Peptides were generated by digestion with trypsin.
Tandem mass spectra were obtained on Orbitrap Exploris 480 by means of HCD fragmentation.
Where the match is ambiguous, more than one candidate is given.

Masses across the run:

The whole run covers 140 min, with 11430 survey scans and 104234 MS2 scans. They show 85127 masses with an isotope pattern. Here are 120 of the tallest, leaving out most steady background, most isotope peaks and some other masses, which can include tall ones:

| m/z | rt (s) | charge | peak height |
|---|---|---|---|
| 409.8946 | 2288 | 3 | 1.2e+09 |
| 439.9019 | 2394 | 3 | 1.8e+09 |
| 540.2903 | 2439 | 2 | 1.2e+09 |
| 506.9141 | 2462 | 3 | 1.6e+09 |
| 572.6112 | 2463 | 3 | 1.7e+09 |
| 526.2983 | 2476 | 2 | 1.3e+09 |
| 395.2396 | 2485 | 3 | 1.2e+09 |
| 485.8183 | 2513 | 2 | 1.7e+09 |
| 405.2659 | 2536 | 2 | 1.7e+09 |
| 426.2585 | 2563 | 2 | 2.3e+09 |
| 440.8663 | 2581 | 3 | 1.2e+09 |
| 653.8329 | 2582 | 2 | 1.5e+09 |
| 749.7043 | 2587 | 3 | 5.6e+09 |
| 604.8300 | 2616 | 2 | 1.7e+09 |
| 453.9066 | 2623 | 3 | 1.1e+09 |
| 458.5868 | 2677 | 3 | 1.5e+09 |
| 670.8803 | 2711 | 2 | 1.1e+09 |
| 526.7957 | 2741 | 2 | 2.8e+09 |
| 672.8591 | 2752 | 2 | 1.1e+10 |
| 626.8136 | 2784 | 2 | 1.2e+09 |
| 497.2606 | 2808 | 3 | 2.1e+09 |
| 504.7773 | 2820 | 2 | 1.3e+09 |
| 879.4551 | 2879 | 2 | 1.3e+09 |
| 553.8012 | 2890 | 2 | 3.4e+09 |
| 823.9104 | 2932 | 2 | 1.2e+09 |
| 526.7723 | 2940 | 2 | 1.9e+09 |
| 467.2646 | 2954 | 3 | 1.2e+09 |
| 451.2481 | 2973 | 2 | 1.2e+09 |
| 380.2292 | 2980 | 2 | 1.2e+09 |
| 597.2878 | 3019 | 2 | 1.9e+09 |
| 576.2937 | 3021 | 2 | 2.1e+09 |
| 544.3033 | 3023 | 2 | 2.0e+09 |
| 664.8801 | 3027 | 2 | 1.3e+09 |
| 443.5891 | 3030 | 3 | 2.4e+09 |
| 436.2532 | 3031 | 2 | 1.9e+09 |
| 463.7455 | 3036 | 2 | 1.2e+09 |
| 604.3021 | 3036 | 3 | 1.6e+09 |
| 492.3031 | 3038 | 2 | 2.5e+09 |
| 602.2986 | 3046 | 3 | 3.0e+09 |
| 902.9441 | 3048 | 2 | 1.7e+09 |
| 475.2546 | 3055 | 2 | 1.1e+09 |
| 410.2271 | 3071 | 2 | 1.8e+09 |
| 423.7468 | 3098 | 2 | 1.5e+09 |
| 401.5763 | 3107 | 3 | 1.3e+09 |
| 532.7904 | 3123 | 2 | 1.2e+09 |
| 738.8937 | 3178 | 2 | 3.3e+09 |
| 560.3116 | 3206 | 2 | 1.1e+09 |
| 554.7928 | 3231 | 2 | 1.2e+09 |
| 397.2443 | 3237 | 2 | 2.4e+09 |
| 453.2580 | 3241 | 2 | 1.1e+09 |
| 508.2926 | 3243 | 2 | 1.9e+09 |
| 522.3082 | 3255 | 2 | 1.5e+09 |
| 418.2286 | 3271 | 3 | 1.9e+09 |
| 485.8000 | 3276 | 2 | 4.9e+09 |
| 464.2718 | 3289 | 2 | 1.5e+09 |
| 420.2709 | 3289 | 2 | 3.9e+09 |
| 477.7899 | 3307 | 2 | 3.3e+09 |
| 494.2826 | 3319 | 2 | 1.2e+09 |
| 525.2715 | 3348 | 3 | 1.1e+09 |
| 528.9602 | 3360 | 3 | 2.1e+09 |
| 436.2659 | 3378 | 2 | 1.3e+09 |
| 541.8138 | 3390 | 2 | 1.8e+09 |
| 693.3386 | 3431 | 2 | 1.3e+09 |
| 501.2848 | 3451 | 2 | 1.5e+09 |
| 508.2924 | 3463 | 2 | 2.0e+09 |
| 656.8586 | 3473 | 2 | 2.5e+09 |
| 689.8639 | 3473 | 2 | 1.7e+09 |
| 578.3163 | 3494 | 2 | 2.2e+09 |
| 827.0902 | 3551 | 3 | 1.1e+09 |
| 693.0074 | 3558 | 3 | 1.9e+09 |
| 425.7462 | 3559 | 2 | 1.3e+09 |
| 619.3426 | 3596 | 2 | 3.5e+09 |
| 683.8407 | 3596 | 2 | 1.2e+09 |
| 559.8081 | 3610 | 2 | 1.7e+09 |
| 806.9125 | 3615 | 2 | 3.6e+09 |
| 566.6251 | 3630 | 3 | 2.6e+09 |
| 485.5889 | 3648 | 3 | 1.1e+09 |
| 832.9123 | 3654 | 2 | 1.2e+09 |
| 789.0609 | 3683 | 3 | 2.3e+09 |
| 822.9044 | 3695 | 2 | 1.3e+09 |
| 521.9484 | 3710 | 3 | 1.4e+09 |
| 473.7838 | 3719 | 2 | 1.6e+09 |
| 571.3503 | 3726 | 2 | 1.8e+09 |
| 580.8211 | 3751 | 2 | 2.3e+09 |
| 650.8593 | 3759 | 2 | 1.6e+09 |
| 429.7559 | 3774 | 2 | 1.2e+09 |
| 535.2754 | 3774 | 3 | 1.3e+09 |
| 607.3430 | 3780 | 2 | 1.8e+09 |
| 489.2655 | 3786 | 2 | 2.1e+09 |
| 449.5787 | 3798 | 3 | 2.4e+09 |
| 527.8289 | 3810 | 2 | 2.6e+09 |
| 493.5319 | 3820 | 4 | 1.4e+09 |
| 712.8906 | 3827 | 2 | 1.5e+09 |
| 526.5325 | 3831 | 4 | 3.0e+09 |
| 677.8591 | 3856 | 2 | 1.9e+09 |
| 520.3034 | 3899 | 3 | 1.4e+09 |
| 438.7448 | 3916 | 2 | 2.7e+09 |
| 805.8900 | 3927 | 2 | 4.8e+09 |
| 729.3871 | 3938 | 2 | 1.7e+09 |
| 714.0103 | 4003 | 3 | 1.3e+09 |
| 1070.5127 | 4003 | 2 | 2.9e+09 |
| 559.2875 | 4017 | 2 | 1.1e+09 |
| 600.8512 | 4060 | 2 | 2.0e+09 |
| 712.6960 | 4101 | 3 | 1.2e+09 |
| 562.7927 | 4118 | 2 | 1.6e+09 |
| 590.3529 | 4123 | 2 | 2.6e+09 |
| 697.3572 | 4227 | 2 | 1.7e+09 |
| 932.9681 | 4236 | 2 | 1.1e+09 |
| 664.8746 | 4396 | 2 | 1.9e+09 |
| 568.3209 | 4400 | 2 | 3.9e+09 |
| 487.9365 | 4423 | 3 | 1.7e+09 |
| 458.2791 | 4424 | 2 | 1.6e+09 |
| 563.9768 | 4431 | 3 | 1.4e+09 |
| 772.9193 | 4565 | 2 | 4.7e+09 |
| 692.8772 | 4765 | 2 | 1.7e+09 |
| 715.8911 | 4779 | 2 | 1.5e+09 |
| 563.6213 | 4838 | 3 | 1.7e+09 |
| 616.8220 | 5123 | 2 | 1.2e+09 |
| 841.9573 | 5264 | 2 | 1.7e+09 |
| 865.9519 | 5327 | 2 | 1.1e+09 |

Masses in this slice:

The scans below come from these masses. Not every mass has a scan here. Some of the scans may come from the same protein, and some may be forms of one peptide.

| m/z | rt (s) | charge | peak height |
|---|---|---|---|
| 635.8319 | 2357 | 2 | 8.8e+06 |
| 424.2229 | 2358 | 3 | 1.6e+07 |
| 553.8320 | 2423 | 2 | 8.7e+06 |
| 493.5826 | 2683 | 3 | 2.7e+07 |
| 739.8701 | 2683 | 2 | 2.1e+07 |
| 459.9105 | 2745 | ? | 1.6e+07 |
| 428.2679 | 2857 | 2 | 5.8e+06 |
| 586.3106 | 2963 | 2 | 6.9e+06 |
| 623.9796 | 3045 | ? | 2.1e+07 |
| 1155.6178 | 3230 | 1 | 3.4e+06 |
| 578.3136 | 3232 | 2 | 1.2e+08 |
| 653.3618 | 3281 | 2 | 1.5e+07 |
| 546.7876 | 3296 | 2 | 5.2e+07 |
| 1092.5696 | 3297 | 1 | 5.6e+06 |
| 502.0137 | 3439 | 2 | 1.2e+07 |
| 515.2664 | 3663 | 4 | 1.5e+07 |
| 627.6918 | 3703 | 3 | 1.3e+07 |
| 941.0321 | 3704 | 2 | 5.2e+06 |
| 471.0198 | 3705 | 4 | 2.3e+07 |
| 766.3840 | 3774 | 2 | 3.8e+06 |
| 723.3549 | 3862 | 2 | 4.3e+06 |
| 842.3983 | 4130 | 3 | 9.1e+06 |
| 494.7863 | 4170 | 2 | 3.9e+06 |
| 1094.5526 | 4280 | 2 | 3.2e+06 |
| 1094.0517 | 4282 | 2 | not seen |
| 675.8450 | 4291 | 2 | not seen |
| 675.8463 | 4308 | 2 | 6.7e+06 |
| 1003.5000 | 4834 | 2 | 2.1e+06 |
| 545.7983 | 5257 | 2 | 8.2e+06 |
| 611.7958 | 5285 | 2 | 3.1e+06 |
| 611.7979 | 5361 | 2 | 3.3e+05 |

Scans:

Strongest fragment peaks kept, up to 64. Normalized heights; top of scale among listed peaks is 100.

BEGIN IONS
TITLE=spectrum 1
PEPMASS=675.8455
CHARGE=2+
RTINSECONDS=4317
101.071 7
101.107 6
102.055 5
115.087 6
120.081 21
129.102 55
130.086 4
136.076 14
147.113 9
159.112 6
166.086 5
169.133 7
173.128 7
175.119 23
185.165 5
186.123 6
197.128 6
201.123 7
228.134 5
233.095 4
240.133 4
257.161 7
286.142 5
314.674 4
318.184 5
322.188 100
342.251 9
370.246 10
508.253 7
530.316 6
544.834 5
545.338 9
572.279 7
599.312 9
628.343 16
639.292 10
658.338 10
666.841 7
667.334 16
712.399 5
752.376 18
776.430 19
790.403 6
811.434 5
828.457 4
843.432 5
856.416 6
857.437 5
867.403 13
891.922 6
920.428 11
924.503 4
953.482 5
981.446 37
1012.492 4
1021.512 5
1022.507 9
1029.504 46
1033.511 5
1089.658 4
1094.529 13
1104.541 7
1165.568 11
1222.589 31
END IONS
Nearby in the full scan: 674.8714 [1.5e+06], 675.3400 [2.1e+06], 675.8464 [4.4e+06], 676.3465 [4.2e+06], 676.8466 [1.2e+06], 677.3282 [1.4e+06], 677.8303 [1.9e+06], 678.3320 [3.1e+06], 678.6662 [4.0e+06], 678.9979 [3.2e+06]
ID: KGAINDLMADFR
How sure: near certain
Peak annotations: 322.188 -> y2, 1029.504 -> b10, 981.446 -> y8, 1222.589 -> y11, 175.119 -> y1, 120.081 -> imm(F), 752.376 -> y6, 667.334 -> prec-NH3++, 867.403 -> y7, 1094.529 -> y9, 1165.568 -> y10, 370.246 -> b4, 639.292 -> y5, 342.251 -> a4, 599.312 -> b6, 666.841 -> prec-H2O++, 508.253 -> y4, 257.161 -> b3, 186.123 -> b2, 101.107 -> a1, 228.134 -> int. IN, 843.432 -> b8, 712.399 -> b7, 240.133 -> b3-NH3

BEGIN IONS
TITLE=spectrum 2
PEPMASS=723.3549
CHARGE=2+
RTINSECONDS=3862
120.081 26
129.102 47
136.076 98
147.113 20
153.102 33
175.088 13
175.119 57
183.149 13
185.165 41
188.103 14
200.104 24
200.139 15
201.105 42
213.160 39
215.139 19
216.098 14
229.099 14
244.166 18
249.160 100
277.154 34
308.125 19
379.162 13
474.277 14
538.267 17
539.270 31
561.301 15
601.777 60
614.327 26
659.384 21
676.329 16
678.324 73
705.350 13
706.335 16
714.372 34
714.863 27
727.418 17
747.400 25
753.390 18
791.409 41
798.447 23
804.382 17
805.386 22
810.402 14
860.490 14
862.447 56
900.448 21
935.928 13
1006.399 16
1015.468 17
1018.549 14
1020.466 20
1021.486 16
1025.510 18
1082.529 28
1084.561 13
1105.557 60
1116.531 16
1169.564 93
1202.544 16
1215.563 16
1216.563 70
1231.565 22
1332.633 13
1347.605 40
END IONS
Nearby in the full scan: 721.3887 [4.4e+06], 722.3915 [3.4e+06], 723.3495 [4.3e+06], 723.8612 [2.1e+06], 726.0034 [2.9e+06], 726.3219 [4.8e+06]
ID: IYSGYALGM(+15.99)GIER
How sure: near certain
Peak annotations: 249.160 -> a2, 136.076 -> imm(Y), 1169.564 -> y11, 678.324 -> y6, 175.119 -> y1, 862.447 -> y8, 791.409 -> y7, 277.154 -> b2, 1082.529 -> y10, 614.327 -> y6-CH4SO, 798.447 -> y8-CH4SO, 308.125 -> int. YSG, 1025.510 -> y9, 1332.633 -> y12, 379.162 -> int. SGYA

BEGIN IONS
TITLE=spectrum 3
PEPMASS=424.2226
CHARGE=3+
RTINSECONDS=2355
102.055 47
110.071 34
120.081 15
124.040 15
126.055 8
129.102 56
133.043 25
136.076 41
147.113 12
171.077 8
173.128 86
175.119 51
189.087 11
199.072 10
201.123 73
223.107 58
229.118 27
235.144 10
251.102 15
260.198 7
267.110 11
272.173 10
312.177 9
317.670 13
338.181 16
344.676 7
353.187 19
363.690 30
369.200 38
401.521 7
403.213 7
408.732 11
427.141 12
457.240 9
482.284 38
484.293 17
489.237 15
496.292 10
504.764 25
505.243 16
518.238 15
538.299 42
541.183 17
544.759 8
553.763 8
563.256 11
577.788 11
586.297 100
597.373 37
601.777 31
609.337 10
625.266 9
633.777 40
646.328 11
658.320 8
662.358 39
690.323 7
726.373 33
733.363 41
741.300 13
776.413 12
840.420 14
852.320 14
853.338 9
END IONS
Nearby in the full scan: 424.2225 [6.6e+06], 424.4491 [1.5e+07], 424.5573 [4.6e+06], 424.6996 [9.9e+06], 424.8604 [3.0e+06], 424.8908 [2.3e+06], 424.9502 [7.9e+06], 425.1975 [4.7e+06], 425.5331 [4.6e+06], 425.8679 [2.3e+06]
ID: VYRNEAISYR
How sure: near certain
Peak annotations: 586.297 -> y9++, 175.119 -> y1, 102.055 -> imm(E), 538.299 -> y4, 136.076 -> imm(Y), 733.363 -> b6, 504.764 -> y8++, 338.181 -> y2, 563.256 -> int. YRNE, 577.788 -> y9-NH3++, 235.144 -> a2, 609.337 -> y5
Apparently also in the isolation window: VESLC(+57.02)EHNPM(+15.99)LGHR/4 at m/z 424.45, with 229.118 -> b2, 312.177 -> y2, 369.200 -> y3, 482.284 -> y4, 726.373 -> y6, 840.420 -> y7

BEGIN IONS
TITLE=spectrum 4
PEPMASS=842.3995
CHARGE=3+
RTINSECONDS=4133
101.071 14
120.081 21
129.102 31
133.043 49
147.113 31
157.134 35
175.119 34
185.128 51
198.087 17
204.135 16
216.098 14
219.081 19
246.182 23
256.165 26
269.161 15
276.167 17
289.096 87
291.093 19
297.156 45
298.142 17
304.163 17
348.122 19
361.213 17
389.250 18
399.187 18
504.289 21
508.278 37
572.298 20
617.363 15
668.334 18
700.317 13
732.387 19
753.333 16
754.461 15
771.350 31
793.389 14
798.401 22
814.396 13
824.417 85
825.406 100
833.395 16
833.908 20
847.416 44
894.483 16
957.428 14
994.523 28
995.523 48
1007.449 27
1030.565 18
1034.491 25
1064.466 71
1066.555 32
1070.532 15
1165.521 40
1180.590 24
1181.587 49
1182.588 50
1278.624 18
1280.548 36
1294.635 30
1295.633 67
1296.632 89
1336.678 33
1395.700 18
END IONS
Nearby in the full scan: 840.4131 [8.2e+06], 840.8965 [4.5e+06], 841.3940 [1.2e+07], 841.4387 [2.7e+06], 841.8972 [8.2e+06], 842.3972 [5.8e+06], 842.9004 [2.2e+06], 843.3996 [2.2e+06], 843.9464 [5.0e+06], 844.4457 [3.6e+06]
ID: IAALKEQFESQDTGC(+57.02)DDIDLTR
How sure: near certain
Peak annotations: 1064.466 -> y9, 185.128 -> b2, 133.043 -> imm(C(cam)), 847.416 -> y7, 1165.521 -> y10, 1280.548 -> y11, 157.134 -> a2, 175.119 -> y1, 1007.449 -> y8, 256.165 -> b3, 120.081 -> imm(F), 732.387 -> y6, 1030.565 -> b9, 389.250 -> y3, 276.167 -> y2, 617.363 -> y5, 754.461 -> b7, 101.071 -> imm(Q)

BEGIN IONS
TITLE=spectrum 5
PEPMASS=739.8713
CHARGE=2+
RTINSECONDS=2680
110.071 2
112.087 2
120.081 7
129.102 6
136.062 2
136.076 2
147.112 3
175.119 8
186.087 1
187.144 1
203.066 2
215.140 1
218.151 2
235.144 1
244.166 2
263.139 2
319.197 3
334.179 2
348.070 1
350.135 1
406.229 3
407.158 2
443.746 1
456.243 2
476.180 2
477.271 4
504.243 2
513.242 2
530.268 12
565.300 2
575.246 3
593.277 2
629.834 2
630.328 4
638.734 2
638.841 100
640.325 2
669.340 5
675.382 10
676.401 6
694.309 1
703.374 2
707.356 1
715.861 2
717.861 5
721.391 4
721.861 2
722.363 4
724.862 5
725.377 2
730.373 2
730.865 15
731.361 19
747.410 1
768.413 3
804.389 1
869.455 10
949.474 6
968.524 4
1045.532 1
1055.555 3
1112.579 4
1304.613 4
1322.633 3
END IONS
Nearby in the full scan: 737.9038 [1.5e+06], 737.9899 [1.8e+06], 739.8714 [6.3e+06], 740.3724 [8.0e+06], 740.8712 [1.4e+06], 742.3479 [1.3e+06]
ID: SDFGSVTVRPGSNR
How sure: near certain
Peak annotations: 638.841 -> y12++, 731.361 -> prec-NH3++, 730.865 -> prec-H2O++, 530.268 -> y5, 869.455 -> y8-NH3, 175.119 -> y1, 120.081 -> imm(F), 949.474 -> b9, 669.340 -> y6-NH3, 1304.613 -> b13, 1112.579 -> y11-NH3, 630.328 -> y12-NH3++, 968.524 -> y9-NH3, 768.413 -> y7-NH3, 575.246 -> b6-H2O, 1055.555 -> y10-NH3, 629.834 -> y12-H2O++, 513.242 -> y5-NH3, 112.087 -> imm(R-NH3), 476.180 -> b5-H2O, 203.066 -> b2, 407.158 -> b4, 350.135 -> b3, 694.309 -> b7, 443.746 -> y8++

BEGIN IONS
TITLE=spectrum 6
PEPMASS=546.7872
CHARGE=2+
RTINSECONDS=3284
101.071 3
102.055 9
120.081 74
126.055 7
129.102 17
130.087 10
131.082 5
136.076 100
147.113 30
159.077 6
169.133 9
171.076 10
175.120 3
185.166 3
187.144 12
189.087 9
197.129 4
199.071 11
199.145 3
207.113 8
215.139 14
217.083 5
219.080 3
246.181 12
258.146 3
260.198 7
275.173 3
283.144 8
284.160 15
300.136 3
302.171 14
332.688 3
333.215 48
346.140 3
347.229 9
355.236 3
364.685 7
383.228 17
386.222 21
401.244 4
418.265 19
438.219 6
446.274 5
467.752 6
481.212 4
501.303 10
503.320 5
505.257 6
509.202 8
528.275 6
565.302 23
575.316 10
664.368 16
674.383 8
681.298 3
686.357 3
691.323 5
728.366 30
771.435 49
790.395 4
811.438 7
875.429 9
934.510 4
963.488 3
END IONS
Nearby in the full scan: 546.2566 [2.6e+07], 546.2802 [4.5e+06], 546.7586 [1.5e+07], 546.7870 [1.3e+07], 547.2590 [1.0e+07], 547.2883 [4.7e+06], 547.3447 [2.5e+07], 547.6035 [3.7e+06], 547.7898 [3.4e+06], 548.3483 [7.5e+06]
ID: SAYPVELGTR
How sure: near certain
Peak annotations: 136.076 -> imm(Y), 771.435 -> y7, 386.222 -> y7++, 575.316 -> y5, 102.055 -> imm(E), 674.383 -> y6, 467.752 -> y8++, 159.077 -> b2, 446.274 -> y4, 131.082 -> a2, 934.510 -> y8, 175.120 -> y1
Apparently also in the isolation window: ESFYM(+15.99)ASLK/2 at m/z 546.25, with 147.113 -> y1, 217.083 -> b2, 260.198 -> y2, 347.229 -> y3, 418.265 -> y4, 565.302 -> y5, 728.366 -> y6, 875.429 -> y7

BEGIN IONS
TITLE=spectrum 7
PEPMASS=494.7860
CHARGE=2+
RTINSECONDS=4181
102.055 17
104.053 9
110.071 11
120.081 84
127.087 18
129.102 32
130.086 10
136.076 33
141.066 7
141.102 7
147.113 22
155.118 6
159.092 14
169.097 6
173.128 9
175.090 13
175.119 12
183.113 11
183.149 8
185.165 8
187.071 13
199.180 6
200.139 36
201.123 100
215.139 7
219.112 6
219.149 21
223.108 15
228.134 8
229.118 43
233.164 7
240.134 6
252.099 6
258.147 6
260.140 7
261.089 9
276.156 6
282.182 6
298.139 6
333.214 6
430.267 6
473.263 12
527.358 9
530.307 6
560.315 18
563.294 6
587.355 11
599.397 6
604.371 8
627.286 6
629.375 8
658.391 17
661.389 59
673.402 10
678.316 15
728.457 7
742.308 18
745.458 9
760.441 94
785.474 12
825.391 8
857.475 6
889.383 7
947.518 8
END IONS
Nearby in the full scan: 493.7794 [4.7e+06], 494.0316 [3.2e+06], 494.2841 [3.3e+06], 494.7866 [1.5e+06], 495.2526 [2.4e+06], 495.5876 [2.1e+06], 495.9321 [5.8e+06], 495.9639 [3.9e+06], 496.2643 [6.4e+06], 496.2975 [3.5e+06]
ID: DLVGSIASVK
How sure: very likely
Peak annotations: 201.123 -> a2, 661.389 -> y7, 229.118 -> b2, 129.102 -> y1-H2O, 147.113 -> y1, 130.086 -> y1-NH3, 604.371 -> y6, 258.147 -> int. GSI, 240.134 -> int. GSI-H2O, 333.214 -> y3

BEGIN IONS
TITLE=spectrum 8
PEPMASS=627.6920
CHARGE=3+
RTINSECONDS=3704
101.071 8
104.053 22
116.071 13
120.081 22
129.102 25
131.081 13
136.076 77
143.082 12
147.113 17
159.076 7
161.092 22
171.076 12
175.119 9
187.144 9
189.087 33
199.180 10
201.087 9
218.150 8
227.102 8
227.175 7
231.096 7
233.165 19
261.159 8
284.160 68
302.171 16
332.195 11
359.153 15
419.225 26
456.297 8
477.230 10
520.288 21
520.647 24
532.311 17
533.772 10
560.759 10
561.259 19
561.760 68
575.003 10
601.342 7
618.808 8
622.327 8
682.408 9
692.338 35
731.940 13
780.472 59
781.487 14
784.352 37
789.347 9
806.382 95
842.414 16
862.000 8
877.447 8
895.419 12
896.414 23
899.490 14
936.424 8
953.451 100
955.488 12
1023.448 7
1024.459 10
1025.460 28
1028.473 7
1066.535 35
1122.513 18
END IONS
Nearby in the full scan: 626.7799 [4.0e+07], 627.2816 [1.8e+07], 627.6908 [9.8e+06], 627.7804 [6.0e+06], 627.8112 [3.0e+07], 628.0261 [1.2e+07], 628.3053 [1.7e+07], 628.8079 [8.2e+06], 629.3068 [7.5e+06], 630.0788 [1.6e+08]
Compared with scan 6, the neutral mass is about 788.49 Da heavier. The peaks in common include that scan's b2. Moved by the same mass, divided by the ion's charge: scan 6's y7++ to 780.472 (y14++ here), y8++ to 862.000 (y15++ here).
ID: SAYPVELGTRHPLTIVK
How sure: very likely
Peak annotations: 136.076 -> imm(Y), 780.472 -> y14++, 129.102 -> y1-H2O, 520.647 -> y14+++, 147.113 -> y1, 731.940 -> y13++, 131.081 -> a2, 575.003 -> y15+++, 682.408 -> y12++, 862.000 -> y15++, 159.076 -> b2
Apparently also in the isolation window: STLFNC(+57.02)LSNAK/2 at m/z 627.81, with 189.087 -> b2, 218.150 -> y2, 302.171 -> b3, 332.195 -> y3, 419.225 -> y4, 532.311 -> y5, 692.338 -> y6, 806.382 -> y7, 953.451 -> y8, 1066.535 -> y9

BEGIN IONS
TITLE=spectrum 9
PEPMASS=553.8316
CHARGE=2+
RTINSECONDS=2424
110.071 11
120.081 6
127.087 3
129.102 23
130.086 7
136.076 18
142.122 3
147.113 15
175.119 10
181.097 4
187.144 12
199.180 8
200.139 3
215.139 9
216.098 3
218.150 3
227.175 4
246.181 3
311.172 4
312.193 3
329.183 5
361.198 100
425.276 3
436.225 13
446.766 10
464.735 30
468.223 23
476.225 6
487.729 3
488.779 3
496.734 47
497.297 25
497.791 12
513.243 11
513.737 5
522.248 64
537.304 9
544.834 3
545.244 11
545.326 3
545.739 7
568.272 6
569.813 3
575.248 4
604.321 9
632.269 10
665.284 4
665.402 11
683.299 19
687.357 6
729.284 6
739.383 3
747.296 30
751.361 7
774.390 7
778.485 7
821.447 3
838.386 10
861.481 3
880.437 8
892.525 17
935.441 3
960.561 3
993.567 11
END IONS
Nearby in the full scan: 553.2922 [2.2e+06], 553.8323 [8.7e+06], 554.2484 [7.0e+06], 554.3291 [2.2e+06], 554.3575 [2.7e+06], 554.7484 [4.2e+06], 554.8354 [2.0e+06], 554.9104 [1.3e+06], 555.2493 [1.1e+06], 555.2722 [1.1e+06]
ID: ITNLKYQVK
How sure: near certain
Peak annotations: 497.297 -> y8++, 129.102 -> y1-H2O, 136.076 -> imm(Y), 892.525 -> y7, 147.113 -> y1, 187.144 -> a2, 665.402 -> y5, 993.567 -> y8, 446.766 -> y7++, 215.139 -> b2, 537.304 -> y4, 778.485 -> y6, 130.086 -> y1-NH3, 329.183 -> b3, 311.172 -> b3-H2O, 246.181 -> y2, 544.834 -> prec-H2O++, 861.481 -> b7, 488.779 -> y8-NH3++, 545.326 -> prec-NH3++, 960.561 -> b8

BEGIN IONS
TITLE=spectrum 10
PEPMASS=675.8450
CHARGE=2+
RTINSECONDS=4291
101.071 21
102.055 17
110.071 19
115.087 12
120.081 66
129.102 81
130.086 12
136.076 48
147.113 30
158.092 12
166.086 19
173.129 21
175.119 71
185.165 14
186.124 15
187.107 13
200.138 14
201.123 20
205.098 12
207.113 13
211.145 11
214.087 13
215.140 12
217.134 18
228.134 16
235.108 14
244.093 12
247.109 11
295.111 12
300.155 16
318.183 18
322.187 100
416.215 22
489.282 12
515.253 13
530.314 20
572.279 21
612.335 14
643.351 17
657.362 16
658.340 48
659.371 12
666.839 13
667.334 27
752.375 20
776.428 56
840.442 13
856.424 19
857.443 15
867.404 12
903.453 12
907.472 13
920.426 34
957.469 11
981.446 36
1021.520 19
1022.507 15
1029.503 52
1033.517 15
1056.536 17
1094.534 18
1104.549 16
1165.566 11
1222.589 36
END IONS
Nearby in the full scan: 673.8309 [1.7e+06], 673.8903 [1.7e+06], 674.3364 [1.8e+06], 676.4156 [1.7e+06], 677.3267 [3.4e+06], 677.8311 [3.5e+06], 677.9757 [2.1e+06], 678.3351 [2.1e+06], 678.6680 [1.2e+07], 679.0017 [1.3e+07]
Same precursor as scan 1 and at about the same time. The peaks in common include scan 1's y1, y2, y6, y7, y8, y9, y10 and y11.
ID: KGAINDLMADFR
How sure: near certain
Peak annotations: 322.187 -> y2, 175.119 -> y1, 120.081 -> imm(F), 1029.503 -> b10, 981.446 -> y8, 1222.589 -> y11, 667.334 -> prec-NH3++, 752.375 -> y6, 1094.534 -> y9, 186.124 -> b2, 515.253 -> b10++, 666.839 -> prec-H2O++, 867.404 -> y7, 158.092 -> y1-NH3, 1165.566 -> y10

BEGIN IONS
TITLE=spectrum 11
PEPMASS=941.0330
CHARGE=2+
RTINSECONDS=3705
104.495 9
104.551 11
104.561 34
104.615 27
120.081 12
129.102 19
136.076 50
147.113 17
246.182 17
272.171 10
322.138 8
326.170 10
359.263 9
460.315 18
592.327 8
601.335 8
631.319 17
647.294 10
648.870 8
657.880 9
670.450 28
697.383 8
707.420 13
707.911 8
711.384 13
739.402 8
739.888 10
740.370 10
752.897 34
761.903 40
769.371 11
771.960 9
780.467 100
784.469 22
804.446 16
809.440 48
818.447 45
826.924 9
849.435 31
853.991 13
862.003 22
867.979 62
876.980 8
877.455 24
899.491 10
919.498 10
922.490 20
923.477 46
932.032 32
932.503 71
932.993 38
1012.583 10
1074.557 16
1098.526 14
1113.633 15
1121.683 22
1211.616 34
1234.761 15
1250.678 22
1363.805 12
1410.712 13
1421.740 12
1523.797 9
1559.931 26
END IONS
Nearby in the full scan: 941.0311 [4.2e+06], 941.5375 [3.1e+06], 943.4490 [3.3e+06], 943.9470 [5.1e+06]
The same neutral mass as scan 8, at another charge and at about the same time. Recurring here: that scan's y1, y14++ and y15++.
ID: SAYPVELGTRHPLTIVK
How sure: near certain
Peak annotations: 780.467 -> y14++, 867.979 -> b16++, 136.076 -> imm(Y), 809.440 -> b15-H2O++, 818.447 -> b15++, 761.903 -> b14++, 752.897 -> b14-H2O++, 1211.616 -> b11, 932.032 -> prec-H2O++, 670.450 -> y6, 1559.931 -> y14, 862.003 -> y15++, 1121.683 -> y10, 129.102 -> y1-H2O, 460.315 -> y4, 147.113 -> y1, 246.182 -> y2, 1074.557 -> b10, 1234.761 -> y11, 711.384 -> b13++, 1363.805 -> y12, 1421.740 -> b13, 326.170 -> int. PVE, 647.294 -> b6, 771.960 -> y14-NH3++, 359.263 -> y3, 322.138 -> b3

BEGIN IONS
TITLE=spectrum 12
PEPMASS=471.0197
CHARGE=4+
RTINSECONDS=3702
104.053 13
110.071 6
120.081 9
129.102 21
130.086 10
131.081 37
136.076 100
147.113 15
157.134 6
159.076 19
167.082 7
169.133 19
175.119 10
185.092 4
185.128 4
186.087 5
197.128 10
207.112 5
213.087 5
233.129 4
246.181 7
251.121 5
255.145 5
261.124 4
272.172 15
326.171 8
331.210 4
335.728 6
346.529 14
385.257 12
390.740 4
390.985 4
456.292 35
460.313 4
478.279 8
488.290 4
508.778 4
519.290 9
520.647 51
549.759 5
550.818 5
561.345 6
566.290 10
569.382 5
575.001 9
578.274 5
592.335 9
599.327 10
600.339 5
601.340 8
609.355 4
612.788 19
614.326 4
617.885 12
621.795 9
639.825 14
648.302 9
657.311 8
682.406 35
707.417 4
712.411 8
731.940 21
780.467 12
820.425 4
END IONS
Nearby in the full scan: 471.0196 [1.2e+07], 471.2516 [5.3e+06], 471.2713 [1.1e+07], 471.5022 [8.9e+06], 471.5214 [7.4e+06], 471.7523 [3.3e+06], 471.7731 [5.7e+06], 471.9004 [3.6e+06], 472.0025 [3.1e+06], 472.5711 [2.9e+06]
The same neutral mass as scan 11, at another charge and at about the same time. Shared peaks include scan 11's y1, y2, y4 and y14++.
ID: SAYPVELGTRHPLTIVK
How sure: near certain
Peak annotations: 136.076 -> imm(Y), 520.647 -> y14+++, 131.081 -> a2, 682.406 -> y12++, 129.102 -> y1-H2O, 731.940 -> y13++, 169.133 -> int. PV-CO, 159.076 -> b2, 147.113 -> y1, 780.467 -> y14++, 617.885 -> y11++, 197.128 -> int. PV, 130.086 -> y1-NH3, 575.001 -> y15+++, 326.171 -> int. PVE, 246.181 -> y2, 335.728 -> y6++, 110.071 -> imm(H), 561.345 -> y10++, 233.129 -> int. YP-CO, 390.740 -> y14++++, 460.313 -> y4, 261.124 -> int. YP

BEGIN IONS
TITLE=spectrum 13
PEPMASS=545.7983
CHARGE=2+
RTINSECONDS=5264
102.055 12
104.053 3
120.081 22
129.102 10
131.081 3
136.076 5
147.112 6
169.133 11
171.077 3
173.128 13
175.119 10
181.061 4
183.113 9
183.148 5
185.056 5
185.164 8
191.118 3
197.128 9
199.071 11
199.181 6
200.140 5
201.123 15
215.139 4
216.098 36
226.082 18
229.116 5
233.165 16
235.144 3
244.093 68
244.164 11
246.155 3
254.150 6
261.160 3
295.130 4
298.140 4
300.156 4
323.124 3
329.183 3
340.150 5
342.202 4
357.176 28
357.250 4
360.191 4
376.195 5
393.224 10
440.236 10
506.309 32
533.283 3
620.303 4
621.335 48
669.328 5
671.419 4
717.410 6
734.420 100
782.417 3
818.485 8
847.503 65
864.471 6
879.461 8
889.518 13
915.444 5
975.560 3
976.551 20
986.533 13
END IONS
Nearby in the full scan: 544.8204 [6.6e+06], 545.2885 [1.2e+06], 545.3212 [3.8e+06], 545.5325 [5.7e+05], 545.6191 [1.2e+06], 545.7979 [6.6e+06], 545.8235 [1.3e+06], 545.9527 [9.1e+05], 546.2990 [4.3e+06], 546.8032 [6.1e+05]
ID: NEIIDIFAR
How sure: near certain
Peak annotations: 734.420 -> y6, 244.093 -> b2, 847.503 -> y7, 621.335 -> y5, 216.098 -> a2, 506.309 -> y4, 357.176 -> b3, 120.081 -> imm(F), 976.551 -> y8, 226.082 -> b2-H2O, 233.165 -> int. IF-CO, 102.055 -> imm(E), 393.224 -> y3, 175.119 -> y1, 340.150 -> b3-NH3, 376.195 -> y3-NH3, 342.202 -> int. IID, 261.160 -> int. IF, 246.155 -> y2, 329.183 -> a3

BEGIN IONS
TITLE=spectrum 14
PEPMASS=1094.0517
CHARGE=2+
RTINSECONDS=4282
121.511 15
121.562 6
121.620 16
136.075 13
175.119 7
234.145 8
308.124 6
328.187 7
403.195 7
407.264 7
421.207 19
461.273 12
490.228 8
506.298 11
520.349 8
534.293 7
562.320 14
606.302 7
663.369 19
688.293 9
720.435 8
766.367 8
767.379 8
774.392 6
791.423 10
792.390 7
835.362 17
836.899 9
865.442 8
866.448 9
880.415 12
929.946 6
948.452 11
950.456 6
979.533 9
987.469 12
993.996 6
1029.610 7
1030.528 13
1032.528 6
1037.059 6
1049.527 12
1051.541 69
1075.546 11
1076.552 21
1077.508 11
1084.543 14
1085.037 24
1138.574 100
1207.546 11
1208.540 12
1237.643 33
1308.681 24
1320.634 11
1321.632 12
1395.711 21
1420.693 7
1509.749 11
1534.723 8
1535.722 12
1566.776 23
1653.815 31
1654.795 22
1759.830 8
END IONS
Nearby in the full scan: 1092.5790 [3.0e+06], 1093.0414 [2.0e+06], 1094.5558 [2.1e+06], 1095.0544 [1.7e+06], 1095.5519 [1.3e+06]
ID: LSYGLSGNSAVSPYQTTGGLSK
How sure: near certain
Peak annotations: 1138.574 -> y11, 1051.541 -> y10, 1237.643 -> y12, 1653.815 -> y17, 1085.037 -> prec-H2O++, 1308.681 -> y13, 1566.776 -> y16, 1395.711 -> y14, 421.207 -> b4, 663.369 -> y7, 562.320 -> y6, 136.075 -> imm(Y), 461.273 -> y5, 1049.527 -> b11, 506.298 -> a5, 1509.749 -> y15, 791.423 -> y8, 234.145 -> y2, 490.228 -> int. PYQT, 403.195 -> b4-H2O, 534.293 -> b5, 792.390 -> b8, 993.996 -> y20++, 308.124 -> int. SYG, 950.456 -> b10

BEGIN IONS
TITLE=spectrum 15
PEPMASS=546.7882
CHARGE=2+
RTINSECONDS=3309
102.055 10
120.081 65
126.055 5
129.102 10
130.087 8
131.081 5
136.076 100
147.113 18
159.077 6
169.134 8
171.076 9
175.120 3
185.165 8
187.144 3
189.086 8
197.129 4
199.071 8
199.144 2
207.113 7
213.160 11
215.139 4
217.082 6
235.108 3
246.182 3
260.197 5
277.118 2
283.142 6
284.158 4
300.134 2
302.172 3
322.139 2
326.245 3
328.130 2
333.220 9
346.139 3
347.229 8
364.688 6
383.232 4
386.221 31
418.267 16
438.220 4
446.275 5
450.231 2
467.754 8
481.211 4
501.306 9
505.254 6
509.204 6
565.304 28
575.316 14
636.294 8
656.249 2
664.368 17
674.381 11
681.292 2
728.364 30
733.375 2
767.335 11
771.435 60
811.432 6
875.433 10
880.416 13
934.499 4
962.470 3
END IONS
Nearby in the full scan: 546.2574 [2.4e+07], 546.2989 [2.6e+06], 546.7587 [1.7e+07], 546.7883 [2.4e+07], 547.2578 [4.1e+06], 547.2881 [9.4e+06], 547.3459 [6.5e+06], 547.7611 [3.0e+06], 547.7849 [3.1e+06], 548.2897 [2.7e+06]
The same precursor as scan 6 and at about the same time. Shared peaks include scan 6's y1, y4, y5, y6, y7, y7++, y8 and y8++.
ID: SAYPVELGTR
How sure: near certain
Peak annotations: 136.076 -> imm(Y), 771.435 -> y7, 386.221 -> y7++, 575.316 -> y5, 674.381 -> y6, 102.055 -> imm(E), 467.754 -> y8++, 159.077 -> b2, 131.081 -> a2, 446.275 -> y4, 934.499 -> y8, 175.120 -> y1, 322.139 -> b3
Apparently also in the isolation window: ESFYM(+15.99)ASLK/2 at m/z 546.26, with 147.113 -> y1, 217.082 -> b2, 260.197 -> y2, 347.229 -> y3, 418.267 -> y4, 565.304 -> y5, 728.364 -> y6, 875.433 -> y7, 962.470 -> y8

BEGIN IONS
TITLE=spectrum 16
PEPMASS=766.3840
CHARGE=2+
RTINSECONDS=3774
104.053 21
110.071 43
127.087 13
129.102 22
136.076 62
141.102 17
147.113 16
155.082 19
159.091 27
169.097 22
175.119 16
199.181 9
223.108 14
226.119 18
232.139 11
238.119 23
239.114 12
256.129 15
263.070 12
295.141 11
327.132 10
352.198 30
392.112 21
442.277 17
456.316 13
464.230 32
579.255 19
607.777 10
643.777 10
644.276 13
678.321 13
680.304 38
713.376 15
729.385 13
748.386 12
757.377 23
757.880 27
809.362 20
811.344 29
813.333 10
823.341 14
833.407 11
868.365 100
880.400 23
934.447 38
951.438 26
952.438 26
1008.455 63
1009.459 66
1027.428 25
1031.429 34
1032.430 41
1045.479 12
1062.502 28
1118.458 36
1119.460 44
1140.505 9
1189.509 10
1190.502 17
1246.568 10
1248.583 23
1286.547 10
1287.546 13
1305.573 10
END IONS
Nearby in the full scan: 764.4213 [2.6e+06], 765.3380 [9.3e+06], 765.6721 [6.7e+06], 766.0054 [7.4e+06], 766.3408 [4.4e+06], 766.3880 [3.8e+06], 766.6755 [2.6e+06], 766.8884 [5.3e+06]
ID: IGIWQTNEATEAAK
How sure: very likely
Peak annotations: 934.447 -> y9, 1062.502 -> y10, 757.880 -> prec-NH3++, 159.091 -> imm(W), 757.377 -> prec-H2O++, 1248.583 -> y11, 129.102 -> y1-H2O, 147.113 -> y1, 1045.479 -> y10-NH3, 833.407 -> y8
Apparently also in the isolation window: TLHPDNMAAGPASYGMTDTMGR/3 at m/z 765.34, with 175.119 -> y1, 232.139 -> y2, 352.198 -> b3, 464.230 -> y4, 579.255 -> y5, 678.321 -> b6, 680.304 -> y6, 809.362 -> b7, 811.344 -> y7, 868.365 -> y8, 880.400 -> b8, 951.438 -> b9, 1008.455 -> b10, 1031.429 -> y9, 1118.458 -> y10, 1286.547 -> y12

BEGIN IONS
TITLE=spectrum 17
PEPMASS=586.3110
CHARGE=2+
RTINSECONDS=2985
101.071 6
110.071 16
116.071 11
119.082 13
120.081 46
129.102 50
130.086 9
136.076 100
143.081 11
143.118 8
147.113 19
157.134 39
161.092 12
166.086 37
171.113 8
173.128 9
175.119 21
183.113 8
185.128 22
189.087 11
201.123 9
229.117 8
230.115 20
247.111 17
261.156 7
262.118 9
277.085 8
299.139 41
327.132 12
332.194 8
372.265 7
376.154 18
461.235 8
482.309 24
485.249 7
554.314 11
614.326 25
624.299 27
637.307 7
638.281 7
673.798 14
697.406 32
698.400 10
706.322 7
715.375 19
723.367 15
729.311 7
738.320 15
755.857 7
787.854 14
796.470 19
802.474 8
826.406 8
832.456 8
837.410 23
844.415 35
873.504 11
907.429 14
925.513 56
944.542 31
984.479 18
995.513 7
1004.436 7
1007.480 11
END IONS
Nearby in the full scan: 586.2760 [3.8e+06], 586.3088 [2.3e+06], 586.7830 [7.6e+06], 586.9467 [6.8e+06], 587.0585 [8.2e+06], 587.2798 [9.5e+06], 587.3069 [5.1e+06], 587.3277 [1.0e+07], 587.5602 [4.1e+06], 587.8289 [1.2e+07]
ID: VM(+15.99)EVSQPPIR
How sure: near certain
Peak annotations: 925.513 -> y8, 697.406 -> y6, 482.309 -> y4, 175.119 -> y1, 796.470 -> y7, 376.154 -> b3, 247.111 -> b2, 554.314 -> prec-CH4SO++, 183.113 -> b2-CH4SO, 101.071 -> imm(Q)
Apparently also in the isolation window: STFNVYEANK/2 at m/z 586.78, with 147.113 -> y1, 189.087 -> b2, 261.156 -> y2, 332.194 -> y3, 461.235 -> y4, 624.299 -> y5, 723.367 -> y6, 837.410 -> y7, 984.479 -> y8

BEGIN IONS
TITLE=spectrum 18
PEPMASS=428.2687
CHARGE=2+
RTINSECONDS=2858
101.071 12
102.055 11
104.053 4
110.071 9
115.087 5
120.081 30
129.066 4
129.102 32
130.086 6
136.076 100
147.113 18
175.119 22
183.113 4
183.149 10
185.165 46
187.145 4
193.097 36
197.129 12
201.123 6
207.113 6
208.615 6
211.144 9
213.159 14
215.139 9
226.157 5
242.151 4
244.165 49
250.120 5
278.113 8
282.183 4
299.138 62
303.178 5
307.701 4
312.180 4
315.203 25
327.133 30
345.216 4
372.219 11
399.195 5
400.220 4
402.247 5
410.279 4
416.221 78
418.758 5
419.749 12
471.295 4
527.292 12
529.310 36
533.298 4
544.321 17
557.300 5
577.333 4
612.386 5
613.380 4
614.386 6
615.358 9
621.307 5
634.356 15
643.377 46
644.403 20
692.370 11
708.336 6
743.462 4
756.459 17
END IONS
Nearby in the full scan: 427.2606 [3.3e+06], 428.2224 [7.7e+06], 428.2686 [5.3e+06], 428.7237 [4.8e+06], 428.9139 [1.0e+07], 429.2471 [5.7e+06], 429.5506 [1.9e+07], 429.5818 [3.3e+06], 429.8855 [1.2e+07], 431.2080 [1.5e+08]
ID: VLGQLTPK
How sure: near certain
Peak annotations: 244.165 -> y2, 643.377 -> y6, 185.165 -> a2, 129.102 -> y1-H2O, 147.113 -> y1, 756.459 -> y7, 213.159 -> b2, 101.071 -> imm(Q), 130.086 -> y1-NH3, 226.157 -> y2-H2O, 400.220 -> int. GQLT, 345.216 -> y3

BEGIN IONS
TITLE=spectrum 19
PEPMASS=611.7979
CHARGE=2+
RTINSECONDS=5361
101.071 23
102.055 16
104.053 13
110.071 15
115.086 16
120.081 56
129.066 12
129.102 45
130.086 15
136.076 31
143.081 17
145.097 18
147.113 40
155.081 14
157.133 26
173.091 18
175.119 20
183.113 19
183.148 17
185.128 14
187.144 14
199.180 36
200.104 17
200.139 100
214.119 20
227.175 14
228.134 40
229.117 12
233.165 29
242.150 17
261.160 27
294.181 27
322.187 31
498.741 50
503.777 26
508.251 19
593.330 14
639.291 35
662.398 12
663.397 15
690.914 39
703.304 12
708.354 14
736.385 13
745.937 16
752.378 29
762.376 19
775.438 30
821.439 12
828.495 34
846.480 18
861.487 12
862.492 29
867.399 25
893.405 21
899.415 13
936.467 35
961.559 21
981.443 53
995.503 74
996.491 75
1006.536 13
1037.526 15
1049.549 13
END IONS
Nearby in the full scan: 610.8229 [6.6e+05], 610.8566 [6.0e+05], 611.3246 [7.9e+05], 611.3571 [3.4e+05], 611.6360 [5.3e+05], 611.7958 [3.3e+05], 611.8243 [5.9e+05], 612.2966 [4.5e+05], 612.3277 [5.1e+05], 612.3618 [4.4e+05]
Compared with scan 10, this peptide measures about 128.09 Da lighter. Recurring here: that scan's y1, y2, y6, y7 and y8.
ID: GAINDLMADFR
How sure: near certain
Peak annotations: 120.081 -> imm(F), 981.443 -> y8, 639.291 -> y5, 322.187 -> y2, 752.378 -> y6, 867.399 -> y7, 101.071 -> a2, 175.119 -> y1, 508.251 -> y4, 242.150 -> b3, 104.053 -> imm(M), 129.066 -> b2

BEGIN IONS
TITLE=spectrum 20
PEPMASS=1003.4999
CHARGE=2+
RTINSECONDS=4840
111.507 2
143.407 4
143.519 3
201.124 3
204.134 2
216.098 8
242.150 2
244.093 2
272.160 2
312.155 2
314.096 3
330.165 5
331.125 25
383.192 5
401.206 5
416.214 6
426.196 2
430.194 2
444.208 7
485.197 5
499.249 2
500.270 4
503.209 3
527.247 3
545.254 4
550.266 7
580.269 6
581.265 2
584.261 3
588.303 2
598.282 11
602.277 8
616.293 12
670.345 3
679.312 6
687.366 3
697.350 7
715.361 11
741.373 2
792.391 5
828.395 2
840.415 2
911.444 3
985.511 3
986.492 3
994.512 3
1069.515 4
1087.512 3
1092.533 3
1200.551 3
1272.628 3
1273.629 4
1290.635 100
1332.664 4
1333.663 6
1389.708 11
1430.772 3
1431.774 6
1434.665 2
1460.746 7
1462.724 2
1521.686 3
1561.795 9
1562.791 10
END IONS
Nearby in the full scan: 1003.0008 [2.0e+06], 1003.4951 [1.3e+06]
ID: SQDITAVPTSNVLESMQGK isolated at M+1
How sure: near certain
Peak annotations: 1290.635 -> y12, 331.125 -> b3, 616.293 -> b6, 1389.708 -> y13, 715.361 -> b7, 598.282 -> b6-H2O, 1562.791 -> y15 iso1, 1561.795 -> y15, 216.098 -> b2, 697.350 -> b7-H2O, 444.208 -> b4, 1460.746 -> y14, 550.266 -> y5, 416.214 -> a4, 679.312 -> y6, 330.165 -> int. DIT, 401.206 -> int. DITA, 792.391 -> y7, 1273.629 -> y12-H2O iso1, 545.254 -> b5, 687.366 -> a7, 1092.533 -> y10, 1272.628 -> y12-H2O, 527.247 -> b5-H2O, 314.096 -> b3-NH3, 244.093 -> int. QD, 499.249 -> int. PTSNV, 204.134 -> y2, 312.155 -> int. DIT-H2O, 272.160 -> int. TAV, 426.196 -> b4-H2O

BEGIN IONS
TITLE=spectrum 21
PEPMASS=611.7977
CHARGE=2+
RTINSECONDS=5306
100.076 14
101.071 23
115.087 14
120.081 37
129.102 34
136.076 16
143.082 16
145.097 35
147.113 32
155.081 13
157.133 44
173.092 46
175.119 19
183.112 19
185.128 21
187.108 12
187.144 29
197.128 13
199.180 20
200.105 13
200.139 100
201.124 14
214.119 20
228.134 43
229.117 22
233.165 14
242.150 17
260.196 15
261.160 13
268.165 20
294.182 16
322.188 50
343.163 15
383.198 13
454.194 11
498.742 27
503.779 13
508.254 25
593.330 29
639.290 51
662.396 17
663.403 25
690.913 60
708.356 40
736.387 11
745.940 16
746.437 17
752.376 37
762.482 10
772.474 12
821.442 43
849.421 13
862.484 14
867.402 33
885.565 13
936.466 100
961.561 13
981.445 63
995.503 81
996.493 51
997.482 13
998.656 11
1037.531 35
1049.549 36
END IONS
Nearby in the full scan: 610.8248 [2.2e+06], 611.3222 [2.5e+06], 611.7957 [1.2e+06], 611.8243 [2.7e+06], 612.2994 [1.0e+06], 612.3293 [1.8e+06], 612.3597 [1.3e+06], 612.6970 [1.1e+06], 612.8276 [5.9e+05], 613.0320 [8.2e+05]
The same precursor as scan 19. Recurring here: scan 19's b3, y1, y2, y4, y5, y6, y7 and y8.
ID: GAINDLMADFR
How sure: near certain
Peak annotations: 981.445 -> y8, 639.290 -> y5, 322.188 -> y2, 752.376 -> y6, 120.081 -> imm(F), 867.402 -> y7, 508.254 -> y4, 101.071 -> a2, 175.119 -> y1, 242.150 -> b3, 343.163 -> int. IND, 454.194 -> b5-NH3
Apparently also in the isolation window: ATIDLDGFELK/2 at m/z 611.32, with 147.113 -> y1, 173.092 -> b2, 260.196 -> y2, 593.330 -> y5, 708.356 -> y6, 821.442 -> y7, 936.466 -> y8, 1049.549 -> y9

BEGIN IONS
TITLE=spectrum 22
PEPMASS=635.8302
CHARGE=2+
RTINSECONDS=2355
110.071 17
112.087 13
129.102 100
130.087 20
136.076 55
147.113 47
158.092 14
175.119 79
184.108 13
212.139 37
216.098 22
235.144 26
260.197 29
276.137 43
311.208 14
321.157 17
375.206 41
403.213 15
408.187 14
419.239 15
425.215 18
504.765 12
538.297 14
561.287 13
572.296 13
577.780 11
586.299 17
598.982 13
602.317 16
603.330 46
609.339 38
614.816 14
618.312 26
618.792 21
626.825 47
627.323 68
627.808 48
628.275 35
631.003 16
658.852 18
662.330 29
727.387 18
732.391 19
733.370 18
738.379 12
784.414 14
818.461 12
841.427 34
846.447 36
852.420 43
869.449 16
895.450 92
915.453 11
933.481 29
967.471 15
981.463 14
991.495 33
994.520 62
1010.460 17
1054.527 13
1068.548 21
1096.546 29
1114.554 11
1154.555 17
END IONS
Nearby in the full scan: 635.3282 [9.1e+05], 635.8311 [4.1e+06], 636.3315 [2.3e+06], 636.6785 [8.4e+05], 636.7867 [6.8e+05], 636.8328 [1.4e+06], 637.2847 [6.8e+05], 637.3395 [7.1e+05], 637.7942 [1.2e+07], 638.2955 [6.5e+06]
The same neutral mass as scan 3, at another charge and at about the same time. Shared peaks include that scan's b6, y1, y4, y5, y8++ and y9++.
ID: VYRNEAISYR
How sure: near certain
Peak annotations: 175.119 -> y1, 627.323 -> prec-NH3++, 136.076 -> imm(Y), 626.825 -> prec-H2O++, 852.420 -> y7, 609.339 -> y5, 846.447 -> b7, 991.495 -> y8-NH3, 662.330 -> b5, 933.481 -> b8, 1096.546 -> b9, 235.144 -> a2, 1068.548 -> a9, 425.215 -> y3, 733.370 -> b6, 1154.555 -> y9-NH3, 586.299 -> y9++, 321.157 -> y2-NH3, 419.239 -> b3, 158.092 -> y1-NH3, 538.297 -> y4, 408.187 -> y3-NH3, 112.087 -> imm(R-NH3), 504.765 -> y8++, 738.379 -> y6, 577.780 -> y9-NH3++

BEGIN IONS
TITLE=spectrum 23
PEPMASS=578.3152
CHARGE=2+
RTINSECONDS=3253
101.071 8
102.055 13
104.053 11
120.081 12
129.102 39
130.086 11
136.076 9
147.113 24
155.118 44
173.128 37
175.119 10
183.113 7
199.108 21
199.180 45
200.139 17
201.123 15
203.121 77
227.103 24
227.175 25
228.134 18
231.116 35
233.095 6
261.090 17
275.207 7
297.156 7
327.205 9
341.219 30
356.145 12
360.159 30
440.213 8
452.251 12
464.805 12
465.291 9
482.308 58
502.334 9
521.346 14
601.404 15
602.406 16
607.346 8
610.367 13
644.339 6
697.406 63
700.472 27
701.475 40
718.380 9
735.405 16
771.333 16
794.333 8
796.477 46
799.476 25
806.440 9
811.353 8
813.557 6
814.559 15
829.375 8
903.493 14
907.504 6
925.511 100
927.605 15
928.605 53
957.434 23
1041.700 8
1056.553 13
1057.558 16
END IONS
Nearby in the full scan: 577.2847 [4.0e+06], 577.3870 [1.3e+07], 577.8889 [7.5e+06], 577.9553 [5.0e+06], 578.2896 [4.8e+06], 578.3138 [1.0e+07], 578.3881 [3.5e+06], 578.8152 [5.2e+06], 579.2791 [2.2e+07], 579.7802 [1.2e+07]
Relative to scan 17, the neutral mass is about 15.99 Da lighter. The peaks in common include that scan's y1, y4, y6 and y8. Shifted by that mass: scan 17's b2 to 231.116, b3 to 360.159.
ID: VMEVSQPPIR
How sure: near certain
Peak annotations: 925.511 -> y8, 203.121 -> a2, 697.406 -> y6, 482.308 -> y4, 231.116 -> b2, 360.159 -> b3, 1057.558 -> y9 iso1, 1056.553 -> y9, 102.055 -> imm(E), 610.367 -> y5, 104.053 -> imm(M), 175.119 -> y1, 101.071 -> imm(Q), 907.504 -> y8-H2O
Apparently also in the isolation window: ILNIVVVQKK/2 at m/z 577.39, with 147.113 -> y1, 227.175 -> b2, 275.207 -> y2, 341.219 -> b3, 502.334 -> y4, 601.404 -> y5, 700.472 -> y6, 813.557 -> y7, 927.605 -> y8

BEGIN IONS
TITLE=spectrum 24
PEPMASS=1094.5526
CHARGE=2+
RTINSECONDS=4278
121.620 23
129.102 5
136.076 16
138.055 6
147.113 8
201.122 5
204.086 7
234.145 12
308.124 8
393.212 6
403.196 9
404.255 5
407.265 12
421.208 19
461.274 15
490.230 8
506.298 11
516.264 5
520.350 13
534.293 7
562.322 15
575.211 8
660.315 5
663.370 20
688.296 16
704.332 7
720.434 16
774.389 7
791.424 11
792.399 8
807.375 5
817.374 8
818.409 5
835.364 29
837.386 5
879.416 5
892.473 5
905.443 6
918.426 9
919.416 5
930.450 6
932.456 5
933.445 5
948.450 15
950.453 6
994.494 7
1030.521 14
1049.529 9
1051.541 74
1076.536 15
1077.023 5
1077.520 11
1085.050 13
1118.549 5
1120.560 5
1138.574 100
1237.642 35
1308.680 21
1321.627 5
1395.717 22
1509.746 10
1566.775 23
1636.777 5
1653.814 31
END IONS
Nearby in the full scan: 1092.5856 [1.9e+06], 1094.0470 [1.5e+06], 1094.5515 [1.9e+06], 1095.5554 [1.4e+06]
ID: LSYGLSGNSAVSPYQTTGGLSK isolated at M+1
How sure: near certain
Peak annotations: 1138.574 -> y11, 1051.541 -> y10, 1237.642 -> y12, 1653.814 -> y17, 1566.775 -> y16, 1395.717 -> y14, 1308.680 -> y13, 663.370 -> y7, 421.208 -> b4, 136.076 -> imm(Y), 461.274 -> y5, 562.322 -> y6, 1085.050 -> prec-H2O++, 234.145 -> y2, 791.424 -> y8, 506.298 -> a5, 1509.746 -> y15, 1049.529 -> b11, 403.196 -> b4-H2O, 792.399 -> b8, 308.124 -> int. SYG, 490.230 -> int. PYQT, 147.113 -> y1, 534.293 -> b5, 774.389 -> b8-H2O, 393.212 -> a4, 950.453 -> b10, 1636.777 -> y17-NH3, 879.416 -> b9, 932.456 -> b10-H2O, 933.445 -> b10-NH3, 404.255 -> y4, 129.102 -> y1-H2O, 201.122 -> b2, 1120.560 -> y11-H2O, 1118.549 -> b12-H2O, 818.409 -> y17-H2O++

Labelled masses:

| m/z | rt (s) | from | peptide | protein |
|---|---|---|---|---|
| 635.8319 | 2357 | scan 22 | VYRNEAISYR | pheS |
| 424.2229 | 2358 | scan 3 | VYRNEAISYR | pheS |
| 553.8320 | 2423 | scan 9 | ITNLKYQVK | pheS |
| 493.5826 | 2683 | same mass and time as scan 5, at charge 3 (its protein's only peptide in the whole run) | SDFGSVTVRPGSNR | Uncharacterized protein (A0A414LCT8) (rests on one peptide) |
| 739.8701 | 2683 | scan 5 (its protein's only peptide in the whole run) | SDFGSVTVRPGSNR | Uncharacterized protein (A0A414LCT8) (rests on one peptide) |
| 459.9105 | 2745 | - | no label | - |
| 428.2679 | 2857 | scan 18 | VLGQLTPK | TonB-dependent receptor (A0A415N8Q5) |
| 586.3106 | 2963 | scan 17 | VM(+15.99)EVSQPPIR | pheS |
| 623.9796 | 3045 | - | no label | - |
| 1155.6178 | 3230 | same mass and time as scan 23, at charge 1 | VMEVSQPPIR | pheS |
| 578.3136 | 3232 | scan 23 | VMEVSQPPIR | pheS |
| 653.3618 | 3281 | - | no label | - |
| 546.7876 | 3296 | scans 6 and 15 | SAYPVELGTR | pheS |
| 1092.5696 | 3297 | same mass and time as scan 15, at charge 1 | SAYPVELGTR | pheS |
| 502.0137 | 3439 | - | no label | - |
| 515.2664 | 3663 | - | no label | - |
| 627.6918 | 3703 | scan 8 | SAYPVELGTRHPLTIVK | pheS |
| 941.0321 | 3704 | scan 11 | SAYPVELGTRHPLTIVK | pheS |
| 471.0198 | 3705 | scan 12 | SAYPVELGTRHPLTIVK | pheS |
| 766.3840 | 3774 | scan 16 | IGIWQTNEATEAAK | TonB-dependent receptor (A0A415N8Q5) |
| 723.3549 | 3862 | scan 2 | IYSGYALGM(+15.99)GIER | pheS |
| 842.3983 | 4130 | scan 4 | IAALKEQFESQDTGC(+57.02)DDIDLTR | pheS |
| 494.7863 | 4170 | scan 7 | DLVGSIASVK | TonB-dependent receptor (A0A415N8Q5) |
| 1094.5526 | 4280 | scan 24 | LSYGLSGNSAVSPYQTTGGLSK isolated at M+1 | TonB-dependent receptor (A0A415N8Q5) |
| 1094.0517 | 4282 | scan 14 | LSYGLSGNSAVSPYQTTGGLSK | TonB-dependent receptor (A0A415N8Q5) |
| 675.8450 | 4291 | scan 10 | KGAINDLMADFR | pheS |
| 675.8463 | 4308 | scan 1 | KGAINDLMADFR | pheS |
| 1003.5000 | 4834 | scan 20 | SQDITAVPTSNVLESMQGK isolated at M+1 | TonB-dependent receptor (A0A415N8Q5) |
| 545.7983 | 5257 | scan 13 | NEIIDIFAR | pheS |
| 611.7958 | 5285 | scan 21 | GAINDLMADFR | pheS |
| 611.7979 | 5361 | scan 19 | GAINDLMADFR | pheS |

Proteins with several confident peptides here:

- Scans 1, 2, 3, 4, 6, 8, 9, 10, 11, 12, 13, 15, 17, 19, 21, 22 and 23: 10 peptides of Phenylalanine--tRNA ligase alpha subunit (pheS, A0AAQ0LMS5, Bacteroides intestinalis). These scans cover residues 34-45, 70-117, 174-183, 190-199 and 298-319 of its 339 residues.
- Scans 7, 14, 16, 18, 20 and 24: 5 peptides of TonB-dependent receptor (DWX27_08385, A0A415N8Q5, Bacteroides intestinalis). These scans cover residues 123-151, 632-653, 796-809 and 836-843 of its 993 residues.